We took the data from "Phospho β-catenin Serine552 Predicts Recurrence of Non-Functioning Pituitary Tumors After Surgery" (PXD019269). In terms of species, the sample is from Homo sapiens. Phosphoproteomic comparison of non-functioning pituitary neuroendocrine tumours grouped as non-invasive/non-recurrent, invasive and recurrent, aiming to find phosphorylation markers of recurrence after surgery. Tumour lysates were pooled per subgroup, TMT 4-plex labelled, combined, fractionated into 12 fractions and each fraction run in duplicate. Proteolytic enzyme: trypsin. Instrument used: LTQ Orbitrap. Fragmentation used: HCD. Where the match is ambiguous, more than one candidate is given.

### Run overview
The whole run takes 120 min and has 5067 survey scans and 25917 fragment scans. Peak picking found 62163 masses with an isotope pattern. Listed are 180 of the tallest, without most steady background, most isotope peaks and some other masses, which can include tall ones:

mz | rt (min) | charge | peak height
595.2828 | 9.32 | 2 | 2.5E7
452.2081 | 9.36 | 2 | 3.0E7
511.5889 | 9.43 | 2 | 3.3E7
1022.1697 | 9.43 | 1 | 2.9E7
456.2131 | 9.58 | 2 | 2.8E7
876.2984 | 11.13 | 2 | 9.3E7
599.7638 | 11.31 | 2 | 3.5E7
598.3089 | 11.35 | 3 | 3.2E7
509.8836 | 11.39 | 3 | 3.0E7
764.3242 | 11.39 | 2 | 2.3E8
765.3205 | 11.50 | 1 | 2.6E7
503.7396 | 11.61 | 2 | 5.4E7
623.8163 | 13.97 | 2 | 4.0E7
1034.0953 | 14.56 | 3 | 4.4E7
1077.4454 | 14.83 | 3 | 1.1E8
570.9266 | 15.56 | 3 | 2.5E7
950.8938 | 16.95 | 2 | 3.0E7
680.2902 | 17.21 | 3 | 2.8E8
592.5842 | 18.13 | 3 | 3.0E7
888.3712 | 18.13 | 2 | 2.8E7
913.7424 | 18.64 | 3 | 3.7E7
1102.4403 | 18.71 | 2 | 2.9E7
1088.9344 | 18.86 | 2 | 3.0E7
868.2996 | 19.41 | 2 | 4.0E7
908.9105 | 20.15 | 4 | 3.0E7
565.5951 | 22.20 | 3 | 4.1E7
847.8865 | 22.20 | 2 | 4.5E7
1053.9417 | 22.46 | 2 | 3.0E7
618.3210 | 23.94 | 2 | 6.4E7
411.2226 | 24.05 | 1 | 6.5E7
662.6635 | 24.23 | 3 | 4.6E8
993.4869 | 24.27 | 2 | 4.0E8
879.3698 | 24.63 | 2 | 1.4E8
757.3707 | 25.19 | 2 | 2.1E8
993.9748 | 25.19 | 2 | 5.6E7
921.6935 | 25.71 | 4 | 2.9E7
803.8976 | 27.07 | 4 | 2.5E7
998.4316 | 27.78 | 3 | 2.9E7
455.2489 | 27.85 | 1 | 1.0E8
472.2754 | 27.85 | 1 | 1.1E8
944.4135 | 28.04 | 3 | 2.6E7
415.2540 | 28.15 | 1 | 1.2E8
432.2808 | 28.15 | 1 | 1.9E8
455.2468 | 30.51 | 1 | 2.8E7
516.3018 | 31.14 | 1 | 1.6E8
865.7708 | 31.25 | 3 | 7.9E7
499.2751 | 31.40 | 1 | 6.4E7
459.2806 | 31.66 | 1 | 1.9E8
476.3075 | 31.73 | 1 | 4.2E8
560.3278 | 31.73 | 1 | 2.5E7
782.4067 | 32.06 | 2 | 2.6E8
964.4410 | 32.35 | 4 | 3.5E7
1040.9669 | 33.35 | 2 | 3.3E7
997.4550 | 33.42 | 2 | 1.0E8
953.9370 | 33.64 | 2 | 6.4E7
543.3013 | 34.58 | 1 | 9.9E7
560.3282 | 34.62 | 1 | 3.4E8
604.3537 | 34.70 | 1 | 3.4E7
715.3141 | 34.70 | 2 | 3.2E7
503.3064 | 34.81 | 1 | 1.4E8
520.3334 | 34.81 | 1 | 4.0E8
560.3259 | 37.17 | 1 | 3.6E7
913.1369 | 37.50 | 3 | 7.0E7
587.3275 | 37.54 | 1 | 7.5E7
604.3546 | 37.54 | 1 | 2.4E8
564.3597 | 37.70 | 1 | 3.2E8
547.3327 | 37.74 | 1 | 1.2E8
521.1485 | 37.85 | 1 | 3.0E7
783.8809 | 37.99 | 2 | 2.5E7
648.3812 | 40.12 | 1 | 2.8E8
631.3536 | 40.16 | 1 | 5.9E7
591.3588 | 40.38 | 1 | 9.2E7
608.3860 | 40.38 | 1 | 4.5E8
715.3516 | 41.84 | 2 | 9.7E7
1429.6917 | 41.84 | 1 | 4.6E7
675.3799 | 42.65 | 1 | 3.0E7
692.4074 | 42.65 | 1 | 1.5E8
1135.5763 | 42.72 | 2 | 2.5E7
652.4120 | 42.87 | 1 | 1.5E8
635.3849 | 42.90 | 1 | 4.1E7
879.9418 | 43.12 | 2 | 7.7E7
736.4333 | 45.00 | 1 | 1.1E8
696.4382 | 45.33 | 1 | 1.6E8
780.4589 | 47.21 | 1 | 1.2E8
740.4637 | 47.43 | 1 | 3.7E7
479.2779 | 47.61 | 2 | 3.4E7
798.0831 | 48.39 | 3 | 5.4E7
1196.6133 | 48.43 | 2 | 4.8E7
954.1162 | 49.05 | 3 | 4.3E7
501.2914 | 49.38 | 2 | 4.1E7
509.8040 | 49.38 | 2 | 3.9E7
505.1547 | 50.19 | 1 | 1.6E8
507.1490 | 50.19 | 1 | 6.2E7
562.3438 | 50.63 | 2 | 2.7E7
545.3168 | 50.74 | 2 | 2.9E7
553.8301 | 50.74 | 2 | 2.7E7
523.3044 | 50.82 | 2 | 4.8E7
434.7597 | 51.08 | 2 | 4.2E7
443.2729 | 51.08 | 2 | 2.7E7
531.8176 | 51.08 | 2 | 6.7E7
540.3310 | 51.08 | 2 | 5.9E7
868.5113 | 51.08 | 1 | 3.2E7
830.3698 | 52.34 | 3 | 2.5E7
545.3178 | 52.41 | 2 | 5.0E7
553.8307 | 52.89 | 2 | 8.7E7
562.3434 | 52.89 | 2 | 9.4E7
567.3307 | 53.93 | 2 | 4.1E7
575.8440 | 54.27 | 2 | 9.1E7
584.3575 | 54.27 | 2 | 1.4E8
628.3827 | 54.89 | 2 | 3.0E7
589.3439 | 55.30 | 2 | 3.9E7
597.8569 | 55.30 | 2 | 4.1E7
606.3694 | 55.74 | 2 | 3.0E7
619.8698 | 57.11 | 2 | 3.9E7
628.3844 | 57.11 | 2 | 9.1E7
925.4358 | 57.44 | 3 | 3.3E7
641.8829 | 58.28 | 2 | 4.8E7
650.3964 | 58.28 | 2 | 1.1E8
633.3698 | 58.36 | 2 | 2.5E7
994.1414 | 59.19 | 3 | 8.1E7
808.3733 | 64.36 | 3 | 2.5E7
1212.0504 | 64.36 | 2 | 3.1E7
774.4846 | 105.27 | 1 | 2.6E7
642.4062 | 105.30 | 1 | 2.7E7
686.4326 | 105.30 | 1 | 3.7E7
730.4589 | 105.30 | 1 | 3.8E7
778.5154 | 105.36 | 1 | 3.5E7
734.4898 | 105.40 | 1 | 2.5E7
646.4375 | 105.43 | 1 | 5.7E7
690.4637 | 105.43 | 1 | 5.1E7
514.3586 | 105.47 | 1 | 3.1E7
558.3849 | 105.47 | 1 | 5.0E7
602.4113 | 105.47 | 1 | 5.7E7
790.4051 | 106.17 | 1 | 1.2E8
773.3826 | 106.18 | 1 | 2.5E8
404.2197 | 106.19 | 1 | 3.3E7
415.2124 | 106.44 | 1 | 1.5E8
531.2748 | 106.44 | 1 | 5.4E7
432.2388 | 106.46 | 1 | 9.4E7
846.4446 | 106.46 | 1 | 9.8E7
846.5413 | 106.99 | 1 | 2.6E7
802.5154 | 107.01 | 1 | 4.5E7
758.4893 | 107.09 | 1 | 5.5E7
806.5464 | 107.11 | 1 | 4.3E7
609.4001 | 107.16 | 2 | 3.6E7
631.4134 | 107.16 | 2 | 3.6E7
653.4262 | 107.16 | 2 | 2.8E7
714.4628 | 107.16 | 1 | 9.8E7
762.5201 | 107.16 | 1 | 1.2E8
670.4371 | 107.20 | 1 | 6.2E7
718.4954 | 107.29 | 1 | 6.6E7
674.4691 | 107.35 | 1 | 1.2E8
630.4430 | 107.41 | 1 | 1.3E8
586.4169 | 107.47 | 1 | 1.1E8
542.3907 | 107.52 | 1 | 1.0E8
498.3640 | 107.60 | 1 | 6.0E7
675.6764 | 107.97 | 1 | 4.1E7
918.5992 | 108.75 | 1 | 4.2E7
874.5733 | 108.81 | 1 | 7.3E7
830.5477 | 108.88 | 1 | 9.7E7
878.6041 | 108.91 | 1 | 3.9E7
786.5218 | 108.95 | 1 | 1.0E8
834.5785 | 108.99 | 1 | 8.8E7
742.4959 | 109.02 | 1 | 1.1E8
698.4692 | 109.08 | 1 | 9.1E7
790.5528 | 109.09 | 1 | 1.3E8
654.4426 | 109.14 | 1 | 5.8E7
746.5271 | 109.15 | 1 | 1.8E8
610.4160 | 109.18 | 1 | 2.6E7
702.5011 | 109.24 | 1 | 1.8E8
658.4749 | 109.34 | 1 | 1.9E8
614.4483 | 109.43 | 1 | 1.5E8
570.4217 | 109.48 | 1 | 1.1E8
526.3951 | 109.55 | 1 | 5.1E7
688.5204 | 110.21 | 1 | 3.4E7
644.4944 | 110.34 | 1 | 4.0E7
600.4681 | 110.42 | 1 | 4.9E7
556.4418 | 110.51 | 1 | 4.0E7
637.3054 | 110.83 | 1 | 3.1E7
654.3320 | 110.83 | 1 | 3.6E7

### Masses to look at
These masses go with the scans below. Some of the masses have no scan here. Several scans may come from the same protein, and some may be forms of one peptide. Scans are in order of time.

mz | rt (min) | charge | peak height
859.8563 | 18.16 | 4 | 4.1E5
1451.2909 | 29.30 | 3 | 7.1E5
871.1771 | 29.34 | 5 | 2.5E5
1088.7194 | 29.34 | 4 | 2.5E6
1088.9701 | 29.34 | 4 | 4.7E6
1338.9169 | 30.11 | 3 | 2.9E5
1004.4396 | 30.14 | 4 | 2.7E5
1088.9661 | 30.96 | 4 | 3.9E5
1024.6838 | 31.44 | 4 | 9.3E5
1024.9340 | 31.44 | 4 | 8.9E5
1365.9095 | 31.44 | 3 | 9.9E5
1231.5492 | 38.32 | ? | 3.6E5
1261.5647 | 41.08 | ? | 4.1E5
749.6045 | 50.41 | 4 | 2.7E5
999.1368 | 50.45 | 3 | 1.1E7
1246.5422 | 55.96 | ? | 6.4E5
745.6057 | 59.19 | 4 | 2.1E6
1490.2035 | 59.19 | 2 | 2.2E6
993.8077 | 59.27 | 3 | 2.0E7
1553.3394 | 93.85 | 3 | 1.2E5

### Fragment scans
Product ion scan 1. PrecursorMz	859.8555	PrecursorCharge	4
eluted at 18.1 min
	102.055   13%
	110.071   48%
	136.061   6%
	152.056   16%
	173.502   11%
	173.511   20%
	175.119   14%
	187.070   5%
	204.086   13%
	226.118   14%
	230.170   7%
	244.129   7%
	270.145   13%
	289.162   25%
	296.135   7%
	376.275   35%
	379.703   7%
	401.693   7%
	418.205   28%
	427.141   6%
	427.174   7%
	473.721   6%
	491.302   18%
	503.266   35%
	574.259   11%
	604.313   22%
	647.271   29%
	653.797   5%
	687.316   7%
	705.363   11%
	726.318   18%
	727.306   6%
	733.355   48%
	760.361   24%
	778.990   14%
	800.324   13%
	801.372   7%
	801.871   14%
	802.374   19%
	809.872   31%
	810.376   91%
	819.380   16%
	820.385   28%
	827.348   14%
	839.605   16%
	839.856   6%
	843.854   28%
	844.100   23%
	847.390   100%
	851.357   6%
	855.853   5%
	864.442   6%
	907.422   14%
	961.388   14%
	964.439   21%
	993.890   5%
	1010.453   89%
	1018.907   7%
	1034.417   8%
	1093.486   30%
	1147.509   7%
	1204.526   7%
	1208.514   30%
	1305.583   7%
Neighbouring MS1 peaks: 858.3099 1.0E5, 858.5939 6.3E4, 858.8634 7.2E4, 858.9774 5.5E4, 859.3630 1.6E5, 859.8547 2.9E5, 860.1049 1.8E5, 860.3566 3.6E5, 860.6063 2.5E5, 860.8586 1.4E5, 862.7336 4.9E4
Peak identities: y1 (175.119), y2 (289.162), y3 (418.205), y5 (647.271), y6 (760.361), y7 (847.390), y8 (1010.453), y9 (1147.509), y9²⁺ (574.259), y10 (1204.526), y11 (1305.583), b12²⁺ (726.318), b14²⁺ (827.348), p-CH4SO⁴⁺ (843.854), internal TGH (296.135), Imm-E (102.055), Imm-H (110.071), whole tag (230.170), p-CH4SO⁴⁺ isotope (844.100)
Plausible peptides:
- GTDTESSGEDK(tmt)DSDSM(ox)EDTGHYSINDENR (prob. 90%)
From: DDB1- and CUL4-associated factor 8 (DCAF8, Q5TAQ9)

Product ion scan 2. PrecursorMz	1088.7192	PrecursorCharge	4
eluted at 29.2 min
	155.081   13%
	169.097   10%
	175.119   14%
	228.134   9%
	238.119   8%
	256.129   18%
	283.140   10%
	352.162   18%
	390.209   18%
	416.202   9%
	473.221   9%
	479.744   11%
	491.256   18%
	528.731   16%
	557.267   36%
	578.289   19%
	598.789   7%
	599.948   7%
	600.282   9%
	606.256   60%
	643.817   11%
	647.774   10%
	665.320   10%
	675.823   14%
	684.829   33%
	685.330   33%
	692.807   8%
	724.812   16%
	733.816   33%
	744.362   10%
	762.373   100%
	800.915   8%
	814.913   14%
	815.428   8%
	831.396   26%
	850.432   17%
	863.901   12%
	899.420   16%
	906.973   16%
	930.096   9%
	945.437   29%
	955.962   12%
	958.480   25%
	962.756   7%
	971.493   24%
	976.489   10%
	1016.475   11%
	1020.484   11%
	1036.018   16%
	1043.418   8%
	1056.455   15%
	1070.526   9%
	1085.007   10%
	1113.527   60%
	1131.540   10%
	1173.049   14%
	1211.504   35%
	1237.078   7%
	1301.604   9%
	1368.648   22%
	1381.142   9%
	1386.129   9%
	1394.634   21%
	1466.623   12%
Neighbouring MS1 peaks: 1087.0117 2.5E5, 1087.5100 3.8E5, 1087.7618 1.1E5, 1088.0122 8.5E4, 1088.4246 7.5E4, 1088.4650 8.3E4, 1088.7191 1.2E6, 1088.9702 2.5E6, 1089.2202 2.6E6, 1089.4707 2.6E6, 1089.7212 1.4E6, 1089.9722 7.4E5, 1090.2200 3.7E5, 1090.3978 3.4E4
Peak identities: y1 (175.119), y3 (390.209), y4 (491.256), y5 (578.289), y6 (665.320), y7 (762.373), y9 (1043.418), y11 (1211.504), y11²⁺ (606.256), y14 (1466.623), y14²⁺ (733.816), b7 (1056.455), b7²⁺ (528.731), b10²⁺ (692.807), b13²⁺ (863.901), b14²⁺ (899.420), b14³⁺ (599.948), b15²⁺ (955.962), b16²⁺ (1020.484), b17²⁺ (1085.007), b23³⁺ (962.756), y7-H2O (744.362), y8-H3PO4 (831.396), y8-H3PO4²⁺ (416.202), y9-H3PO4 (945.437), y9-H3PO4²⁺ (473.221), y10-H3PO4 (1016.475), y11-H3PO4 (1113.527), y11-H3PO4²⁺ (557.267), y12-H2O²⁺ (647.774), y14-H3PO4 (1368.648), y14-H3PO4²⁺ (684.829), y14-H2O²⁺ (724.812), b7-H3PO4 (958.480), b7-H3PO4²⁺ (479.744), b10-H3PO4²⁺ (643.817), b13-H3PO4²⁺ (814.913), b14-H3PO4²⁺ (850.432), b15-H3PO4²⁺ (906.973), b16-H3PO4²⁺ (971.493), b17-H3PO4²⁺ (1036.018), b19-H3PO4²⁺ (1173.049), b20-H3PO4²⁺ (1237.078), b21-H3PO4²⁺ (1301.604), b23-H3PO4²⁺ (1394.634), internal PG (155.081), internal PA (169.097), internal PGT-H2O (238.119), internal PGT (256.129), internal PAN (283.140), b14³⁺ isotope (600.282), y14-H3PO4²⁺ isotope (685.330)
Plausible peptides:
- (tmt)-T(ph)RGSETDGRDQTIALEEC(cam)NQEGEPGTPANS(ph)PSSTSQR (prob. 70%)
- (tmt)-TRGS(ph)ETDGRDQTIALEEC(cam)NQEGEPGTPANS(ph)PSSTSQR (prob. 25%)
These differ only in where the modification sits.
From: Immunoglobulin superfamily member 1 (IGSF1, Q8N6C5)

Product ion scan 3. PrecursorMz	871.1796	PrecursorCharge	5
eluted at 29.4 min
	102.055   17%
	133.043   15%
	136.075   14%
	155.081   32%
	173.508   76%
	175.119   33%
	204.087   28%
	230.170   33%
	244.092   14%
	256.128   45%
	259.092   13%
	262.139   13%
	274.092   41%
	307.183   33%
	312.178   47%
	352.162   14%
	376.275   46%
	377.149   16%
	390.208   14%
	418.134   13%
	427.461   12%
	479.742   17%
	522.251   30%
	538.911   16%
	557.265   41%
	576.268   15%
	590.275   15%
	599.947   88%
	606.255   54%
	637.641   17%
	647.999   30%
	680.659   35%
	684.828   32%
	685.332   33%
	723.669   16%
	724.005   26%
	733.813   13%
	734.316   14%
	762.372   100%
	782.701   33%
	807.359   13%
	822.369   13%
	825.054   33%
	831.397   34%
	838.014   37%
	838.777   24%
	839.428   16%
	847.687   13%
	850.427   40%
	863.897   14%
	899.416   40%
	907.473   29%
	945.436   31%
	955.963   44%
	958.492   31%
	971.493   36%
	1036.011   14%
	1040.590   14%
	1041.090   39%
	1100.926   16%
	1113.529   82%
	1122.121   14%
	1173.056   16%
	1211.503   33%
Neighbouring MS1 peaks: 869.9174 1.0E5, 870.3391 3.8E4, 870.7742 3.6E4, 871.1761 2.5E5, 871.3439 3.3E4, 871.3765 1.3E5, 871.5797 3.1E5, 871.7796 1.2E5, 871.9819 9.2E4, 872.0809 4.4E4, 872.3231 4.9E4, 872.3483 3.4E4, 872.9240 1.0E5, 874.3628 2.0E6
Peak identities: y1 (175.119), y3 (390.208), y7 (762.372), y11 (1211.503), y11²⁺ (606.255), y14²⁺ (733.813), b12²⁺ (807.359), b13²⁺ (863.897), b13³⁺ (576.268), b14²⁺ (899.416), b14³⁺ (599.947), b15²⁺ (955.963), b15³⁺ (637.641), b16³⁺ (680.659), b17³⁺ (723.669), y8-H3PO4 (831.397), y9-H3PO4 (945.436), y11-H3PO4 (1113.529), y11-H3PO4²⁺ (557.265), y14-H3PO4²⁺ (684.828), b4-H3PO4²⁺ (307.183), b5-H2O (822.369), b7-H3PO4²⁺ (479.742), b14-H3PO4²⁺ (850.427), b16-H3PO4²⁺ (971.493), b17-H3PO4²⁺ (1036.011), b19-H3PO4²⁺ (1173.056), internal PG (155.081), internal DQ (244.092), internal PGT (256.128), internal EE (259.092), Imm-E (102.055), Imm-C(cam) (133.043), whole tag (230.170), y14-H3PO4²⁺ isotope (685.332), b17³⁺ isotope (724.005), y14²⁺ isotope (734.316)
Plausible peptides:
- (tmt)-T(ph)RGSETDGRDQTIALEEC(cam)NQEGEPGTPANS(ph)PSSTSQR (prob. 55%)
- (tmt)-TRGS(ph)ETDGRDQTIALEEC(cam)NQEGEPGTPANS(ph)PSSTSQR (prob. 30%)
- none of these (prob. 15%)
These differ only in where the modification sits.
From: Immunoglobulin superfamily member 1 (IGSF1, Q8N6C5)

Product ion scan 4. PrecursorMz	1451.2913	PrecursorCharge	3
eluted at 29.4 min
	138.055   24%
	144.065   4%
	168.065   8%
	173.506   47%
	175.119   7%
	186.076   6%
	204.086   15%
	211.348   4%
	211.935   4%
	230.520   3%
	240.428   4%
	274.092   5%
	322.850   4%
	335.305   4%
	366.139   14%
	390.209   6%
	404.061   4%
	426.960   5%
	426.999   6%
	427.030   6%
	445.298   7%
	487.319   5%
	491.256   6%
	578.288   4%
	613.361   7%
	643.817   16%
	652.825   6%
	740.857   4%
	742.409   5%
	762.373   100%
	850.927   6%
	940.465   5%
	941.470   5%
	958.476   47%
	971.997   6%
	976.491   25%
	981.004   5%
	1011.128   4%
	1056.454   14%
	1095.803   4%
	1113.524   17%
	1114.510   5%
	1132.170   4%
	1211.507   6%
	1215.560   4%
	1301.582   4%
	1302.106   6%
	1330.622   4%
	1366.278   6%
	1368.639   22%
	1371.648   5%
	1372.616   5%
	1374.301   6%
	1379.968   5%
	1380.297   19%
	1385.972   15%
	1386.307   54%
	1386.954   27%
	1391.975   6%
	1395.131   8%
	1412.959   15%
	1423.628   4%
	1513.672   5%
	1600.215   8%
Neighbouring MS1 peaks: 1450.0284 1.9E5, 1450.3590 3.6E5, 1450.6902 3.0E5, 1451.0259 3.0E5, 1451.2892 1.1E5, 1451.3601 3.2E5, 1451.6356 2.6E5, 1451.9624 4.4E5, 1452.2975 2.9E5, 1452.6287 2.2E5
Peak identities: y1 (175.119), y3 (390.209), y4 (491.256), y5 (578.288), y7 (762.373), y11 (1211.507), b2 (487.319), b7 (1056.454), y11-H3PO4 (1113.524), y14-H3PO4 (1368.639), b4-H3PO4 (613.361), b5-H3PO4 (742.409), b7-H3PO4 (958.476), b10-H3PO4²⁺ (643.817)
Plausible peptides:
- (tmt)-TRGS(ph)ETDGRDQTIALEEC(cam)NQEGEPGTPANS(ph)PSSTSQR (prob. 75%)
- (tmt)-T(ph)RGSETDGRDQTIALEEC(cam)NQEGEPGTPANS(ph)PSSTSQR (prob. 5%)
- none of these (prob. 20%)
These differ only in where the modification sits.
From: Immunoglobulin superfamily member 1 (IGSF1, Q8N6C5), if the peptide is right

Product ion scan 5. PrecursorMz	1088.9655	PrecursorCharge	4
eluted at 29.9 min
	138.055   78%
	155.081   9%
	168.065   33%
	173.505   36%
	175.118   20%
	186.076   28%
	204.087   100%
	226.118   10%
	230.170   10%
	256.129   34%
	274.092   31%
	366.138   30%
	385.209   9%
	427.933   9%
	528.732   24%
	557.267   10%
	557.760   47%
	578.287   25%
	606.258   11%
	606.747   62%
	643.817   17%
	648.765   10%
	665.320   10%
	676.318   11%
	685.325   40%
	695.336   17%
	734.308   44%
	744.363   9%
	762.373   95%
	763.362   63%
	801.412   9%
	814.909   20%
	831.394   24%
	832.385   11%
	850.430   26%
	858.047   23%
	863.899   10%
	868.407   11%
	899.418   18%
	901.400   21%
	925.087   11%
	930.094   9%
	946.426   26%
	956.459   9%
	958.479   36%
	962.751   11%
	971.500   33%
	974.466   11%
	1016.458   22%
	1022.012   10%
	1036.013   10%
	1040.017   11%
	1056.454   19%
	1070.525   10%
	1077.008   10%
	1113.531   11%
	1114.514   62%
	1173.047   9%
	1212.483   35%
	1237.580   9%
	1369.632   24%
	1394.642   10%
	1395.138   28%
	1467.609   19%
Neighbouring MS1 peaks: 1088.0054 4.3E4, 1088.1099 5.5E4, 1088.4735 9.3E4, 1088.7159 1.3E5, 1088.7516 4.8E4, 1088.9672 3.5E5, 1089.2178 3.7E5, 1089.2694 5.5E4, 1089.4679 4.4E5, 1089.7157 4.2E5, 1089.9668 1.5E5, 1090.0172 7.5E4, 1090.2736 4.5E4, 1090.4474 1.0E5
Peak identities: y1 (175.118), y5 (578.287), y6 (665.320), y7 (762.373), y11 (1212.483), y11²⁺ (606.747), y14 (1467.609), y14²⁺ (734.308), b7 (1056.454), b7²⁺ (528.732), b13²⁺ (863.899), b14²⁺ (899.418), b23³⁺ (962.751), y7-H2O (744.363), y8-H3PO4 (831.394), y9-H3PO4 (946.426), y11-H3PO4 (1114.514), y11-H3PO4²⁺ (557.760), y14-H3PO4 (1369.632), y14-H3PO4²⁺ (685.325), b7-H3PO4 (958.479), b10-H3PO4²⁺ (643.817), b13-H3PO4²⁺ (814.909), b14-H3PO4²⁺ (850.430), b16-H3PO4²⁺ (971.500), b17-H3PO4²⁺ (1036.013), b19-H3PO4²⁺ (1173.047), b23-H3PO4²⁺ (1394.642), internal PG (155.081), internal PGT (256.129), whole tag (230.170), b23-H3PO4²⁺ isotope (1395.138)
Plausible peptides:
- (tmt)-T(ph)RGSETDGRDQTIALEEC(cam)NQEGEPGTPAN(deam)S(ph)PSSTSQR (prob. 90%)
From: Immunoglobulin superfamily member 1 (IGSF1, Q8N6C5)

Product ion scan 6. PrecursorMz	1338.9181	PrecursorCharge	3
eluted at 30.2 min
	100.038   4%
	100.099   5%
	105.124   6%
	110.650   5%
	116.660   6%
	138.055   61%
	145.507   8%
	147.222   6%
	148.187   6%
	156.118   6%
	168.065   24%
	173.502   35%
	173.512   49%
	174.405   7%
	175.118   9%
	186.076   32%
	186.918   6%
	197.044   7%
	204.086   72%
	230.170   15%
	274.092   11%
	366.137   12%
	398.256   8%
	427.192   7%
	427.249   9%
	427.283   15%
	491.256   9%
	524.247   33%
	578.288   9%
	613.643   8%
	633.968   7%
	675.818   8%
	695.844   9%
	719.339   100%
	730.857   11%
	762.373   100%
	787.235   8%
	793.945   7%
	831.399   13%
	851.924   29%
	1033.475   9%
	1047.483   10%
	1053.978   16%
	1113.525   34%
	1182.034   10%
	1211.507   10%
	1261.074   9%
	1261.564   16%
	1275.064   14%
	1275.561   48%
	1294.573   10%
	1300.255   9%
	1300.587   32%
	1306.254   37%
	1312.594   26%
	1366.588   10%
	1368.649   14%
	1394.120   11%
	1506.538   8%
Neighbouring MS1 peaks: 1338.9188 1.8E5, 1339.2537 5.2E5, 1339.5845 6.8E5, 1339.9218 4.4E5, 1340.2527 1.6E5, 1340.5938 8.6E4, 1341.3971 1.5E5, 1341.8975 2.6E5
Relative to scan 5, the neutral mass is about 338.10 Da lighter. Shared peaks include scan 5's y1, y5 and y7.
Peak identities: y1 (175.118), y4 (491.256), y5 (578.288), y7 (762.373), y11 (1211.507), b5 (719.339), b8 (1047.483), b8²⁺ (524.247), b12²⁺ (730.857), b14²⁺ (851.924), b19²⁺ (1182.034), b21²⁺ (1275.064), y8-H3PO4 (831.399), y11-H3PO4 (1113.525), y14-H3PO4 (1368.649), b24-NH3²⁺ (1394.120), p-H3PO4³⁺ (1306.254), whole tag (230.170)
Plausible peptides:
- (tmt)-GSETDGRDQTIALEEC(cam)NQEGEPGTPANS(ph)PSSTSQR (prob. 90%)
From: Immunoglobulin superfamily member 1 (IGSF1, Q8N6C5)

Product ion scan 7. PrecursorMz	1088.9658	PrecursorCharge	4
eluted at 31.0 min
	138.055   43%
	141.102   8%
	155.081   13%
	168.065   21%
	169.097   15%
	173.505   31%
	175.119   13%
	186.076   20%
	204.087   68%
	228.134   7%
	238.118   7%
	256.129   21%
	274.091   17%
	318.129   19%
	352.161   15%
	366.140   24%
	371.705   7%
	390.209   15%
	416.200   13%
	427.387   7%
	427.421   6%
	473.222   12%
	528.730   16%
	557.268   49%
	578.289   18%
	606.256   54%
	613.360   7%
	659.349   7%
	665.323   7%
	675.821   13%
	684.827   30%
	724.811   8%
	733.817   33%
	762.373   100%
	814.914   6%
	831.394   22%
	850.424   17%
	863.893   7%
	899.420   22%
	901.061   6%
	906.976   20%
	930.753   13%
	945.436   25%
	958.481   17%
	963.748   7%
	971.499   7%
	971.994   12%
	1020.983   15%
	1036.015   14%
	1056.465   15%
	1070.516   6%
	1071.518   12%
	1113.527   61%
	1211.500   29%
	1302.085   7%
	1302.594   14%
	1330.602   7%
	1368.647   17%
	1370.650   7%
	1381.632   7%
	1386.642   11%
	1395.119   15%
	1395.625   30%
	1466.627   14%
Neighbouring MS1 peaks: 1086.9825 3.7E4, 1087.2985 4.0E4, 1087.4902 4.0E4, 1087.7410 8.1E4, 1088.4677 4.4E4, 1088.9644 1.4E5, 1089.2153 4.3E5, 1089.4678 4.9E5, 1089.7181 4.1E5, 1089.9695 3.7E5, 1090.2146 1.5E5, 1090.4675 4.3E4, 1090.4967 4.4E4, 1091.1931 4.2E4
The same precursor as scan 5. A modification may sit on another residue here, which would move the fragments between the two sites. Shared peaks include that scan's b7²⁺, b13²⁺, b14²⁺, y1, y5, y6 and y7.
Peak identities: y1 (175.119), y3 (390.209), y5 (578.289), y6 (665.323), y7 (762.373), y11 (1211.500), y11²⁺ (606.256), y14 (1466.627), y14²⁺ (733.817), b7²⁺ (528.730), b13²⁺ (863.893), b14²⁺ (899.420), b21³⁺ (901.061), y8-H3PO4 (831.394), y8-H3PO4²⁺ (416.200), y9-H3PO4 (945.436), y9-H3PO4²⁺ (473.222), y11-H3PO4 (1113.527), y11-H3PO4²⁺ (557.268), y14-H3PO4 (1368.647), y14-H3PO4²⁺ (684.827), y14-H2O²⁺ (724.811), b4-H3PO4 (613.360), b5-H3PO4²⁺ (371.705), b7-H3PO4 (958.481), b13-H3PO4²⁺ (814.914), b14-H3PO4²⁺ (850.424), b15-H3PO4²⁺ (906.976), b16-H3PO4²⁺ (971.499), b17-H3PO4²⁺ (1036.015), b21-H3PO4²⁺ (1302.085), b22-H3PO4²⁺ (1330.602), b23-H3PO4²⁺ (1395.119), internal PA-CO (141.102), internal PG (155.081), internal PA (169.097), internal PGT-H2O (238.118), internal PGT (256.129), internal SET (318.129), b16-H3PO4²⁺ isotope (971.994), b21-H3PO4²⁺ isotope (1302.594), b23-H3PO4²⁺ isotope (1395.625)
Plausible peptides:
- (tmt)-T(ph)RGSETDGRDQTIALEEC(cam)N(deam)QEGEPGTPANS(ph)PSSTSQR (prob. 65%)
- (tmt)-T(ph)RGSETDGRDQTIALEEC(cam)NQ(deam)EGEPGTPANS(ph)PSSTSQR (prob. 20%)
From: Immunoglobulin superfamily member 1 (IGSF1, Q8N6C5)

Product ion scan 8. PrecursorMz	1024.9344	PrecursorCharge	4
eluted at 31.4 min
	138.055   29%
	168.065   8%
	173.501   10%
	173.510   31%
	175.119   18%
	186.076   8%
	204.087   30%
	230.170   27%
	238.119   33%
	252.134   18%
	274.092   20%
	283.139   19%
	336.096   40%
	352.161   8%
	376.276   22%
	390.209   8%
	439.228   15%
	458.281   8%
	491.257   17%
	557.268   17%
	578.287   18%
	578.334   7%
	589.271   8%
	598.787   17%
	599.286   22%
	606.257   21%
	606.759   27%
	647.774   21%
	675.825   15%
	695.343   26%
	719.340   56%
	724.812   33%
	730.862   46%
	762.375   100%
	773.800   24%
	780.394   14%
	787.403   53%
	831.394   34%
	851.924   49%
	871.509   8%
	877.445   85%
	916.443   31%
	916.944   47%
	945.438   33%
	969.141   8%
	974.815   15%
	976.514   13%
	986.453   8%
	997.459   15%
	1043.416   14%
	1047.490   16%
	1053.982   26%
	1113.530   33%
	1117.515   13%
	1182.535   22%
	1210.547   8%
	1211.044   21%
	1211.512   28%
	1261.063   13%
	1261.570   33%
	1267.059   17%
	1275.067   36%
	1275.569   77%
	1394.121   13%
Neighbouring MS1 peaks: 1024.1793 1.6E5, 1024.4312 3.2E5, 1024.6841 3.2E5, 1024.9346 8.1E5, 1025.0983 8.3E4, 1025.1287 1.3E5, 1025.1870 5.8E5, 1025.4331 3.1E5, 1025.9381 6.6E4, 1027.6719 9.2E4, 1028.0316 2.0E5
Peak identities: y1 (175.119), y3 (390.209), y4 (491.257), y5 (578.287), y7 (762.375), y9 (1043.416), y11 (1211.512), y11²⁺ (606.257), y14²⁺ (773.800), b5 (719.340), b8 (1047.490), b11²⁺ (695.343), b12²⁺ (730.862), b13²⁺ (787.403), b14²⁺ (851.924), b15²⁺ (916.443), b18²⁺ (1117.515), b20²⁺ (1210.547), b21²⁺ (1275.067), y8-H3PO4 (831.394), y9-H3PO4 (945.438), y11-H3PO4 (1113.530), y11-H3PO4²⁺ (557.268), y12-H3PO4²⁺ (647.774), y14-H3PO4²⁺ (724.812), internal PAN (283.139), internal PGT(ph) (336.096), whole tag (230.170), y11²⁺ isotope (606.759), b15²⁺ isotope (916.944), b20²⁺ isotope (1211.044), b21²⁺ isotope (1275.569)
Plausible peptides:
- (tmt)-GSETDGRDQTIALEEC(cam)NQEGEPGT(ph)PANS(ph)PSSTSQR as its M+2 isotope (prob. 98%)
From: Immunoglobulin superfamily member 1 (IGSF1, Q8N6C5)

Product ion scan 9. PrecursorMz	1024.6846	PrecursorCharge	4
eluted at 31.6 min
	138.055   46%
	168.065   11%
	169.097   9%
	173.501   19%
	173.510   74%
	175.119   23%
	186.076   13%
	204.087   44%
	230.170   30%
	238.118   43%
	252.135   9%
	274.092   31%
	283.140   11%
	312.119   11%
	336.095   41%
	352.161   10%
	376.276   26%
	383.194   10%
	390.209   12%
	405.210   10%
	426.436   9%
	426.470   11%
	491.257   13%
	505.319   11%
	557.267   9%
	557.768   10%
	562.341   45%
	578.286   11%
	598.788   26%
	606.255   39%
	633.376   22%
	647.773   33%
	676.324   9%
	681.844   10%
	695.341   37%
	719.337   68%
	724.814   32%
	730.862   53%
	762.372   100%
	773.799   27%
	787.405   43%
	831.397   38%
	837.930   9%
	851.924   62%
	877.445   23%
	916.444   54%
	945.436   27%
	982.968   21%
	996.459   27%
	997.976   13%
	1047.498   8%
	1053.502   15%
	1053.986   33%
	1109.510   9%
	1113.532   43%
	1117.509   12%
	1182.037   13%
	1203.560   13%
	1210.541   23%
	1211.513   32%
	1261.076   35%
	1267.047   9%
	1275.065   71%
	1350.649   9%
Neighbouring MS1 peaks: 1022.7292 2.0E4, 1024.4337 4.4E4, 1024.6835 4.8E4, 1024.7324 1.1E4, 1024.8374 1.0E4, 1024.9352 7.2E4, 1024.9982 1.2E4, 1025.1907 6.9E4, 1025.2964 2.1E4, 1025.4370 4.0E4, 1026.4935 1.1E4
Peak identities: y1 (175.119), y3 (390.209), y4 (491.257), y5 (578.286), y7 (762.372), y11 (1211.513), y11²⁺ (606.255), y14²⁺ (773.799), b5 (719.337), b8 (1047.498), b11²⁺ (695.341), b12²⁺ (730.862), b13²⁺ (787.405), b14²⁺ (851.924), b15²⁺ (916.444), b16²⁺ (996.459), b18²⁺ (1117.509), b19²⁺ (1182.037), b20²⁺ (1210.541), b21²⁺ (1275.065), y8-H3PO4 (831.397), y9-H3PO4 (945.436), y11-H3PO4 (1113.532), y11-H3PO4²⁺ (557.267), y12-H3PO4²⁺ (647.773), y14-H3PO4²⁺ (724.814), internal PA (169.097), internal PAN (283.140), internal PGT(ph) (336.095), whole tag (230.170), y11-H3PO4²⁺ isotope (557.768)
Plausible peptides:
- (tmt)-GSETDGRDQTIALEEC(cam)NQEGEPGT(ph)PANS(ph)PSSTSQR as its M+1 isotope (prob. 98%)
From: Immunoglobulin superfamily member 1 (IGSF1, Q8N6C5)

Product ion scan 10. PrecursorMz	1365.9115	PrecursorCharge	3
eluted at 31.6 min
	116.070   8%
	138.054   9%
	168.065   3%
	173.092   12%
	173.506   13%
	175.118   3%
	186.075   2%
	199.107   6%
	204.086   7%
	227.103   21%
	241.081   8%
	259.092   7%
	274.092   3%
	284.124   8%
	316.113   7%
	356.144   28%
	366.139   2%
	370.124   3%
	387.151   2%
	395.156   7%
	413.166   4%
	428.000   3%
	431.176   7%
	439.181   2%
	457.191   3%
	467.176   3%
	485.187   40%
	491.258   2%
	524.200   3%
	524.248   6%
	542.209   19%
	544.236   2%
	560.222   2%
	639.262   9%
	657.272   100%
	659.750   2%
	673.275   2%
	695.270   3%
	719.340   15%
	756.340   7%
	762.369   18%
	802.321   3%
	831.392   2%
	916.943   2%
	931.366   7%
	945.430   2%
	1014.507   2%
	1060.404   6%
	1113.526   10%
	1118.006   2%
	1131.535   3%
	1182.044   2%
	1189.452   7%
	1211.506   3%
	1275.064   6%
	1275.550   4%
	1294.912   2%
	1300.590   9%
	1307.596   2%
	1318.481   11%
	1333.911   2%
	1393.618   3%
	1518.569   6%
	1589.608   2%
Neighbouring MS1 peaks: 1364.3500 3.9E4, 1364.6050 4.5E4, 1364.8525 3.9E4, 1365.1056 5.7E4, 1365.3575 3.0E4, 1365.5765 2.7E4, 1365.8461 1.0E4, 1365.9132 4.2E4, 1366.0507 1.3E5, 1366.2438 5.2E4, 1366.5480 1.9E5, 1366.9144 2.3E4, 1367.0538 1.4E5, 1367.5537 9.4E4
Peak identities: y1 (175.118), y4 (491.258), y7 (762.369), y11 (1211.506), y17²⁺ (931.366), b5 (719.340), b8²⁺ (524.248), b19²⁺ (1182.044), b21²⁺ (1275.064), y8-H3PO4 (831.392), y9-H3PO4 (945.430), y11-H3PO4 (1113.526), b24-H3PO4²⁺ (1393.618)
Plausible peptides:
- (tmt)-GSETDGRDQTIALEEC(cam)NQEGEPGT(ph)PANS(ph)PSSTSQR as its M+1 isotope (prob. 85%)
- none of these (prob. 15%)
From: Immunoglobulin superfamily member 1 (IGSF1, Q8N6C5)

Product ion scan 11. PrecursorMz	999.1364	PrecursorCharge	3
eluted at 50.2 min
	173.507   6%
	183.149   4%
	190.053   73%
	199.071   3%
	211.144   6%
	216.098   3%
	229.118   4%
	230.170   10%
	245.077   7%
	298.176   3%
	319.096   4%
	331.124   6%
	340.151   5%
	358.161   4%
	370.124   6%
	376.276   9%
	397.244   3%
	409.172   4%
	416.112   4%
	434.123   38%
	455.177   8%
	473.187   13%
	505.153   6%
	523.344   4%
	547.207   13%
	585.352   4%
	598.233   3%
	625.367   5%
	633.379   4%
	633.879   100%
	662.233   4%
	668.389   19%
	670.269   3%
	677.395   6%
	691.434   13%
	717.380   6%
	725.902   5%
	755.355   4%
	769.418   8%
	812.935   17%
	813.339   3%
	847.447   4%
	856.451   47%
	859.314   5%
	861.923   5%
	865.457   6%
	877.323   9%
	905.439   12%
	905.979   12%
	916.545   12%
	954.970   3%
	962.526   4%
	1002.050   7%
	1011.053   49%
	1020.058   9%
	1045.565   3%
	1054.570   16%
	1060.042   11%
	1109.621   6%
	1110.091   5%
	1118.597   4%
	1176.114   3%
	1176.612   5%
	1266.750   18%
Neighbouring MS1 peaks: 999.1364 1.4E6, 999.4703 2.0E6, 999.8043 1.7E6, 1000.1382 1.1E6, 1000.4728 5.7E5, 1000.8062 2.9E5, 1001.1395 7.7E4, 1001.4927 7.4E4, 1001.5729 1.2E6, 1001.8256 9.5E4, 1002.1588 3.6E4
Peak identities: y1 (376.276), y2 (523.344), y4 (691.434), y6 (916.545), y8²⁺ (585.352), y9 (1266.750), y9²⁺ (633.879), y10²⁺ (717.380), y13²⁺ (861.923), y14²⁺ (905.439), y15²⁺ (954.970), y17²⁺ (1060.042), b1 (190.053), b2 (319.096), b3 (434.123), b4 (547.207), b5 (662.233), b7 (877.323), y9-NH3²⁺ (625.367), y10-H3PO4²⁺ (668.389), y11-H3PO4²⁺ (725.902), y12-H3PO4²⁺ (769.418), y13-H3PO4²⁺ (812.935), y14-H3PO4²⁺ (856.451), y15-H3PO4²⁺ (905.979), y16-H3PO4²⁺ (962.526), y17-H3PO4²⁺ (1011.053), y18-H3PO4²⁺ (1054.570), y19-H3PO4²⁺ (1118.597), y20-H3PO4²⁺ (1176.114), b3-CH4SO (370.124), b3-H2O (416.112), b5-CH4SO (598.233), b7-H2O (859.314), internal PL-CO (183.149), internal PL (211.144), internal QS (216.098), internal DL (229.118), internal ED (245.077), internal SPL (298.176), internal DQS (331.124), internal EDL-H2O (340.151), internal EDL (358.161), internal SPLV (397.244), internal EDLD (473.187), whole tag (230.170), y20-H3PO4²⁺ isotope (1176.612)
Plausible peptides:
- (ac)-M(ox)EDLDQSPLVSSSDS(ph)PPRPQPAFK(tmt) (prob. 99%)
From: Reticulon-4 (RTN4, Q9NQC3)

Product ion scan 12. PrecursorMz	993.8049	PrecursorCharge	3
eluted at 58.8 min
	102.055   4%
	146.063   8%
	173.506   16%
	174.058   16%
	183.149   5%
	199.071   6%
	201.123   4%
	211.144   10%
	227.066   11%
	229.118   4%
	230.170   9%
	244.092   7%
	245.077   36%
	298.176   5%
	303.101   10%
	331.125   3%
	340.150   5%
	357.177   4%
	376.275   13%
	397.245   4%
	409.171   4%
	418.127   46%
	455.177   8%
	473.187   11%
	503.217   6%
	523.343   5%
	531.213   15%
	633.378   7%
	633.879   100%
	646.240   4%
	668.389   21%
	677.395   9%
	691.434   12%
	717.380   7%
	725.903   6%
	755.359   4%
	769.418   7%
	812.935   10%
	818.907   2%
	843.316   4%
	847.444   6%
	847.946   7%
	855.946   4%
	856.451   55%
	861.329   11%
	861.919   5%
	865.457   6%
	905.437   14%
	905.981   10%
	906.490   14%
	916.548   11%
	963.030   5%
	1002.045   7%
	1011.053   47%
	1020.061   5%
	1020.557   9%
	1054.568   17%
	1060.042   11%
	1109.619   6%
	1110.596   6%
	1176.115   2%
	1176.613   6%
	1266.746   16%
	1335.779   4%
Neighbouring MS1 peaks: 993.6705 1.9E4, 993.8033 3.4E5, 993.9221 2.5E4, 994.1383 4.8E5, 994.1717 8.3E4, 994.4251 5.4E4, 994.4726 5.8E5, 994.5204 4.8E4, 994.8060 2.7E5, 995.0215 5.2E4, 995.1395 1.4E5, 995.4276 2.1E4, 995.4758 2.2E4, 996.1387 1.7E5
Compared with scan 11, the neutral mass is about 15.99 Da lighter. The peaks in common include scan 11's y4, y6, y9, y9²⁺, y10²⁺, y13²⁺, y14²⁺ and y17²⁺. Moved by the same mass: scan 11's b1 to 174.058, b2 to 303.101, b3 to 418.127, b4 to 531.213, b5 to 646.240.
Peak identities: y1 (376.275), y2 (523.343), y4 (691.434), y6 (916.548), y9 (1266.746), y9²⁺ (633.879), y10²⁺ (717.380), y13²⁺ (861.919), y14²⁺ (905.437), y17²⁺ (1060.042), b1 (174.058), b2 (303.101), b3 (418.127), b4 (531.213), b5 (646.240), b7 (861.329), y10-H3PO4 (1335.779), y10-H3PO4²⁺ (668.389), y11-H3PO4²⁺ (725.903), y12-H3PO4²⁺ (769.418), y13-H3PO4²⁺ (812.935), y14-H3PO4²⁺ (856.451), y15-H3PO4²⁺ (905.981), y17-H3PO4²⁺ (1011.053), y18-H3PO4²⁺ (1054.568), y20-H3PO4²⁺ (1176.115), b7-H2O (843.316), a1 (146.063), a4 (503.217), internal PL-CO (183.149), internal DL-CO (201.123), internal PL (211.144), internal ED-H2O (227.066), internal DL (229.118), internal DQ (244.092), internal ED (245.077), internal SPL (298.176), internal DQS (331.125), internal LDQ (357.177), internal SPLV (397.245), internal EDLD (473.187), Imm-E (102.055), whole tag (230.170), y15-H3PO4²⁺ isotope (906.490), y20-H3PO4²⁺ isotope (1176.613)
Plausible peptides:
- (ac)-MEDLDQSPLVSSSDS(ph)PPRPQPAFK(tmt) (prob. 99%)
From: Reticulon-4 (RTN4, Q9NQC3)

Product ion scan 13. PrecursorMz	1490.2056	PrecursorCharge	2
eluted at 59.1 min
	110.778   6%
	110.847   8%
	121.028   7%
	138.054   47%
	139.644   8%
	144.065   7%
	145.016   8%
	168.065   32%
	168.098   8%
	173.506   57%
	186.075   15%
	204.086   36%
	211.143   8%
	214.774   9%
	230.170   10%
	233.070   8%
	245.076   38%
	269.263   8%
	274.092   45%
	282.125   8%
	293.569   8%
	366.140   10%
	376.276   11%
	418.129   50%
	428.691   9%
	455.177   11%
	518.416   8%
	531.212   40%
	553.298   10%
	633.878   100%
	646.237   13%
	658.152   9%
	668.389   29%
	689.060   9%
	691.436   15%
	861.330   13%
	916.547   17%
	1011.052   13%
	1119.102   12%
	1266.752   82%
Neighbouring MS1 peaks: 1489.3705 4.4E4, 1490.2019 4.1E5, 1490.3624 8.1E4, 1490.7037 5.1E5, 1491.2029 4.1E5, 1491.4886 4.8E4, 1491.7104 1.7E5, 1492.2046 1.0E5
Same neutral mass as scan 12, in a different charge state and at about the same time. The peaks in common include that scan's b3, b4, b5, b7, y1, y4, y6 and y9.
Peak identities: y1 (376.276), y4 (691.436), y6 (916.547), y9 (1266.752), b3 (418.129), b4 (531.212), b5 (646.237), b7 (861.330), y17-H3PO4²⁺ (1011.052), whole tag (230.170)
Plausible peptides:
- (ac)-MEDLDQSPLVSSSDS(ph)PPRPQPAFK(tmt) (prob. 90%)
From: Reticulon-4 (RTN4, Q9NQC3)

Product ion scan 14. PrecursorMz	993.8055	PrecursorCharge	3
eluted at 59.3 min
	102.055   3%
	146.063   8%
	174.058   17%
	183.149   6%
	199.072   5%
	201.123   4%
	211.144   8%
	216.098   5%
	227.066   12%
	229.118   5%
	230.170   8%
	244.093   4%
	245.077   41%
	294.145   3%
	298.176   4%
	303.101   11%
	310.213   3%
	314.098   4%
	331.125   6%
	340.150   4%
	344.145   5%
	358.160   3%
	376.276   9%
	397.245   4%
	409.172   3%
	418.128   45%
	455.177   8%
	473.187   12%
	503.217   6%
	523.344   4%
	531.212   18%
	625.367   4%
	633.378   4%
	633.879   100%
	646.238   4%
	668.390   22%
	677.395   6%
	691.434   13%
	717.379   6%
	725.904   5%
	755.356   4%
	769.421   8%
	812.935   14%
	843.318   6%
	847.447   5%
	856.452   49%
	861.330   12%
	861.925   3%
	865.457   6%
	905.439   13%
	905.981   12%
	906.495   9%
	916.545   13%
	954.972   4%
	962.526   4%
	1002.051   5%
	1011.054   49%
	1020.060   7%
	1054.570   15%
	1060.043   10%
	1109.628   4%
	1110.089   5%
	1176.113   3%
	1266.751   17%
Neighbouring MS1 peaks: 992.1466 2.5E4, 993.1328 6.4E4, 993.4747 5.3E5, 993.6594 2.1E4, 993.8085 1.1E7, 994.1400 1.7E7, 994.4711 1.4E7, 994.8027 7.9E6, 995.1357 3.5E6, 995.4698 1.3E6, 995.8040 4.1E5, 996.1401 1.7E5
Same precursor as scan 12. The peaks in common include that scan's y4, y6, y9, y9²⁺, y10²⁺, y13²⁺, y14²⁺ and y17²⁺.
Peak identities: y1 (376.276), y2 (523.344), y4 (691.434), y6 (916.545), y9 (1266.751), y9²⁺ (633.879), y10²⁺ (717.379), y13²⁺ (861.925), y14²⁺ (905.439), y15²⁺ (954.972), y17²⁺ (1060.043), b1 (174.058), b2 (303.101), b3 (418.128), b4 (531.212), b5 (646.238), b7 (861.330), y9-NH3²⁺ (625.367), y10-H3PO4²⁺ (668.390), y11-H3PO4²⁺ (725.904), y12-H3PO4²⁺ (769.421), y13-H3PO4²⁺ (812.935), y14-H3PO4²⁺ (856.452), y15-H3PO4²⁺ (905.981), y16-H3PO4²⁺ (962.526), y17-H3PO4²⁺ (1011.054), y18-H3PO4²⁺ (1054.570), y20-H3PO4²⁺ (1176.113), b7-H2O (843.318), a1 (146.063), a4 (503.217), internal PL-CO (183.149), internal DL-CO (201.123), internal PL (211.144), internal QS (216.098), internal ED-H2O (227.066), internal DL (229.118), internal DQ (244.093), internal ED (245.077), internal SPL (298.176), internal PLV (310.213), internal DQS (331.125), internal EDL-H2O (340.150), internal DLD (344.145), internal EDL (358.160), internal SPLV (397.245), internal EDLD (473.187), Imm-E (102.055), whole tag (230.170)
Plausible peptides:
- (ac)-MEDLDQSPLVSSSDS(ph)PPRPQPAFK(tmt) (prob. 99%)
From: Reticulon-4 (RTN4, Q9NQC3)

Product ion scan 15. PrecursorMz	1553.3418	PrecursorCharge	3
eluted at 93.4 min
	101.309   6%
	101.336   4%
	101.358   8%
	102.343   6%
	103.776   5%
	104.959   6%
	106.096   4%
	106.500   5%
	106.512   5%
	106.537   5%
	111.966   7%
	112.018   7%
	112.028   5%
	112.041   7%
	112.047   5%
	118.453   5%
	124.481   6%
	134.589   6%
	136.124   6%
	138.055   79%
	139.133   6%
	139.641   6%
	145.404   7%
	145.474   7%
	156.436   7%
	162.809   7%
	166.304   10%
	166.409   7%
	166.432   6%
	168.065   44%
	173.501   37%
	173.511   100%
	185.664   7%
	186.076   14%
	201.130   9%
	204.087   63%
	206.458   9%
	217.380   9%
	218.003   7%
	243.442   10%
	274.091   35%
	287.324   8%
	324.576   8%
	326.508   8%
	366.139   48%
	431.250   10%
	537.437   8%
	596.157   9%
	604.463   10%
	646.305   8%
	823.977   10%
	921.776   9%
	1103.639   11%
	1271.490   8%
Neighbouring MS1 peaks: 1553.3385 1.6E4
Peak identities: -
Plausible peptides: unassigned

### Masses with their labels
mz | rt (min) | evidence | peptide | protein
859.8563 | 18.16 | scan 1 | GTDTESSGEDK(tmt)DSDSM(ox)EDTGHYSINDENR | DCAF8
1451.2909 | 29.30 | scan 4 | (tmt)-TRGS(ph)ETDGRDQTIALEEC(cam)NQEGEPGTPANS(ph)PSSTSQR (uncertain) | IGSF1, if the peptide is right
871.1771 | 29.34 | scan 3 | (tmt)-T(ph)RGSETDGRDQTIALEEC(cam)NQEGEPGTPANS(ph)PSSTSQR (site uncertain) | IGSF1
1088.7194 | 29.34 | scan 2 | (tmt)-T(ph)RGSETDGRDQTIALEEC(cam)NQEGEPGTPANS(ph)PSSTSQR (site uncertain) | IGSF1
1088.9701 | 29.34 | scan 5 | (tmt)-T(ph)RGSETDGRDQTIALEEC(cam)NQEGEPGTPAN(deam)S(ph)PSSTSQR | IGSF1
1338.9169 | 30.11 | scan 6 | (tmt)-GSETDGRDQTIALEEC(cam)NQEGEPGTPANS(ph)PSSTSQR | IGSF1
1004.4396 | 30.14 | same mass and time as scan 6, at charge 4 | (tmt)-GSETDGRDQTIALEEC(cam)NQEGEPGTPANS(ph)PSSTSQR | IGSF1
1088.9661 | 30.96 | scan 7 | (tmt)-T(ph)RGSETDGRDQTIALEEC(cam)N(deam)QEGEPGTPANS(ph)PSSTSQR (uncertain) | IGSF1
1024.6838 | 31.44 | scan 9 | (tmt)-GSETDGRDQTIALEEC(cam)NQEGEPGT(ph)PANS(ph)PSSTSQR as its M+1 isotope | IGSF1
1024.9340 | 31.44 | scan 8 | (tmt)-GSETDGRDQTIALEEC(cam)NQEGEPGT(ph)PANS(ph)PSSTSQR as its M+2 isotope | IGSF1
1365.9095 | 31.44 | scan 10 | (tmt)-GSETDGRDQTIALEEC(cam)NQEGEPGT(ph)PANS(ph)PSSTSQR as its M+1 isotope | IGSF1
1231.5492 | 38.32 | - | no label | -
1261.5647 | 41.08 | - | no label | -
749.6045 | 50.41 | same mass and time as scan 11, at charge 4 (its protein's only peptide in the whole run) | (ac)-M(ox)EDLDQSPLVSSSDS(ph)PPRPQPAFK(tmt) | RTN4 (rests on one peptide)
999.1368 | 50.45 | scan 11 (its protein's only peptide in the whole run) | (ac)-M(ox)EDLDQSPLVSSSDS(ph)PPRPQPAFK(tmt) | RTN4 (rests on one peptide)
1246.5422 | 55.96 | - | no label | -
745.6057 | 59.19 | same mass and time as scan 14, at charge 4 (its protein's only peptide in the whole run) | (ac)-MEDLDQSPLVSSSDS(ph)PPRPQPAFK(tmt) | RTN4 (rests on one peptide)
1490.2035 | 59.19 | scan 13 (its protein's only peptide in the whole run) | (ac)-MEDLDQSPLVSSSDS(ph)PPRPQPAFK(tmt) | RTN4 (rests on one peptide)
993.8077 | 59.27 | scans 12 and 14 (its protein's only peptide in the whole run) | (ac)-MEDLDQSPLVSSSDS(ph)PPRPQPAFK(tmt) | RTN4 (rests on one peptide)
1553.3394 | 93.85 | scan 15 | no label | -

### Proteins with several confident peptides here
- Scans 2, 3, 5, 6, 7, 8, 9 and 10: 2 peptides of Immunoglobulin superfamily member 1 (IGSF1, Q8N6C5). These scans cover residues 1291-1327 of its 1336 residues. Scan 4 may belong here too.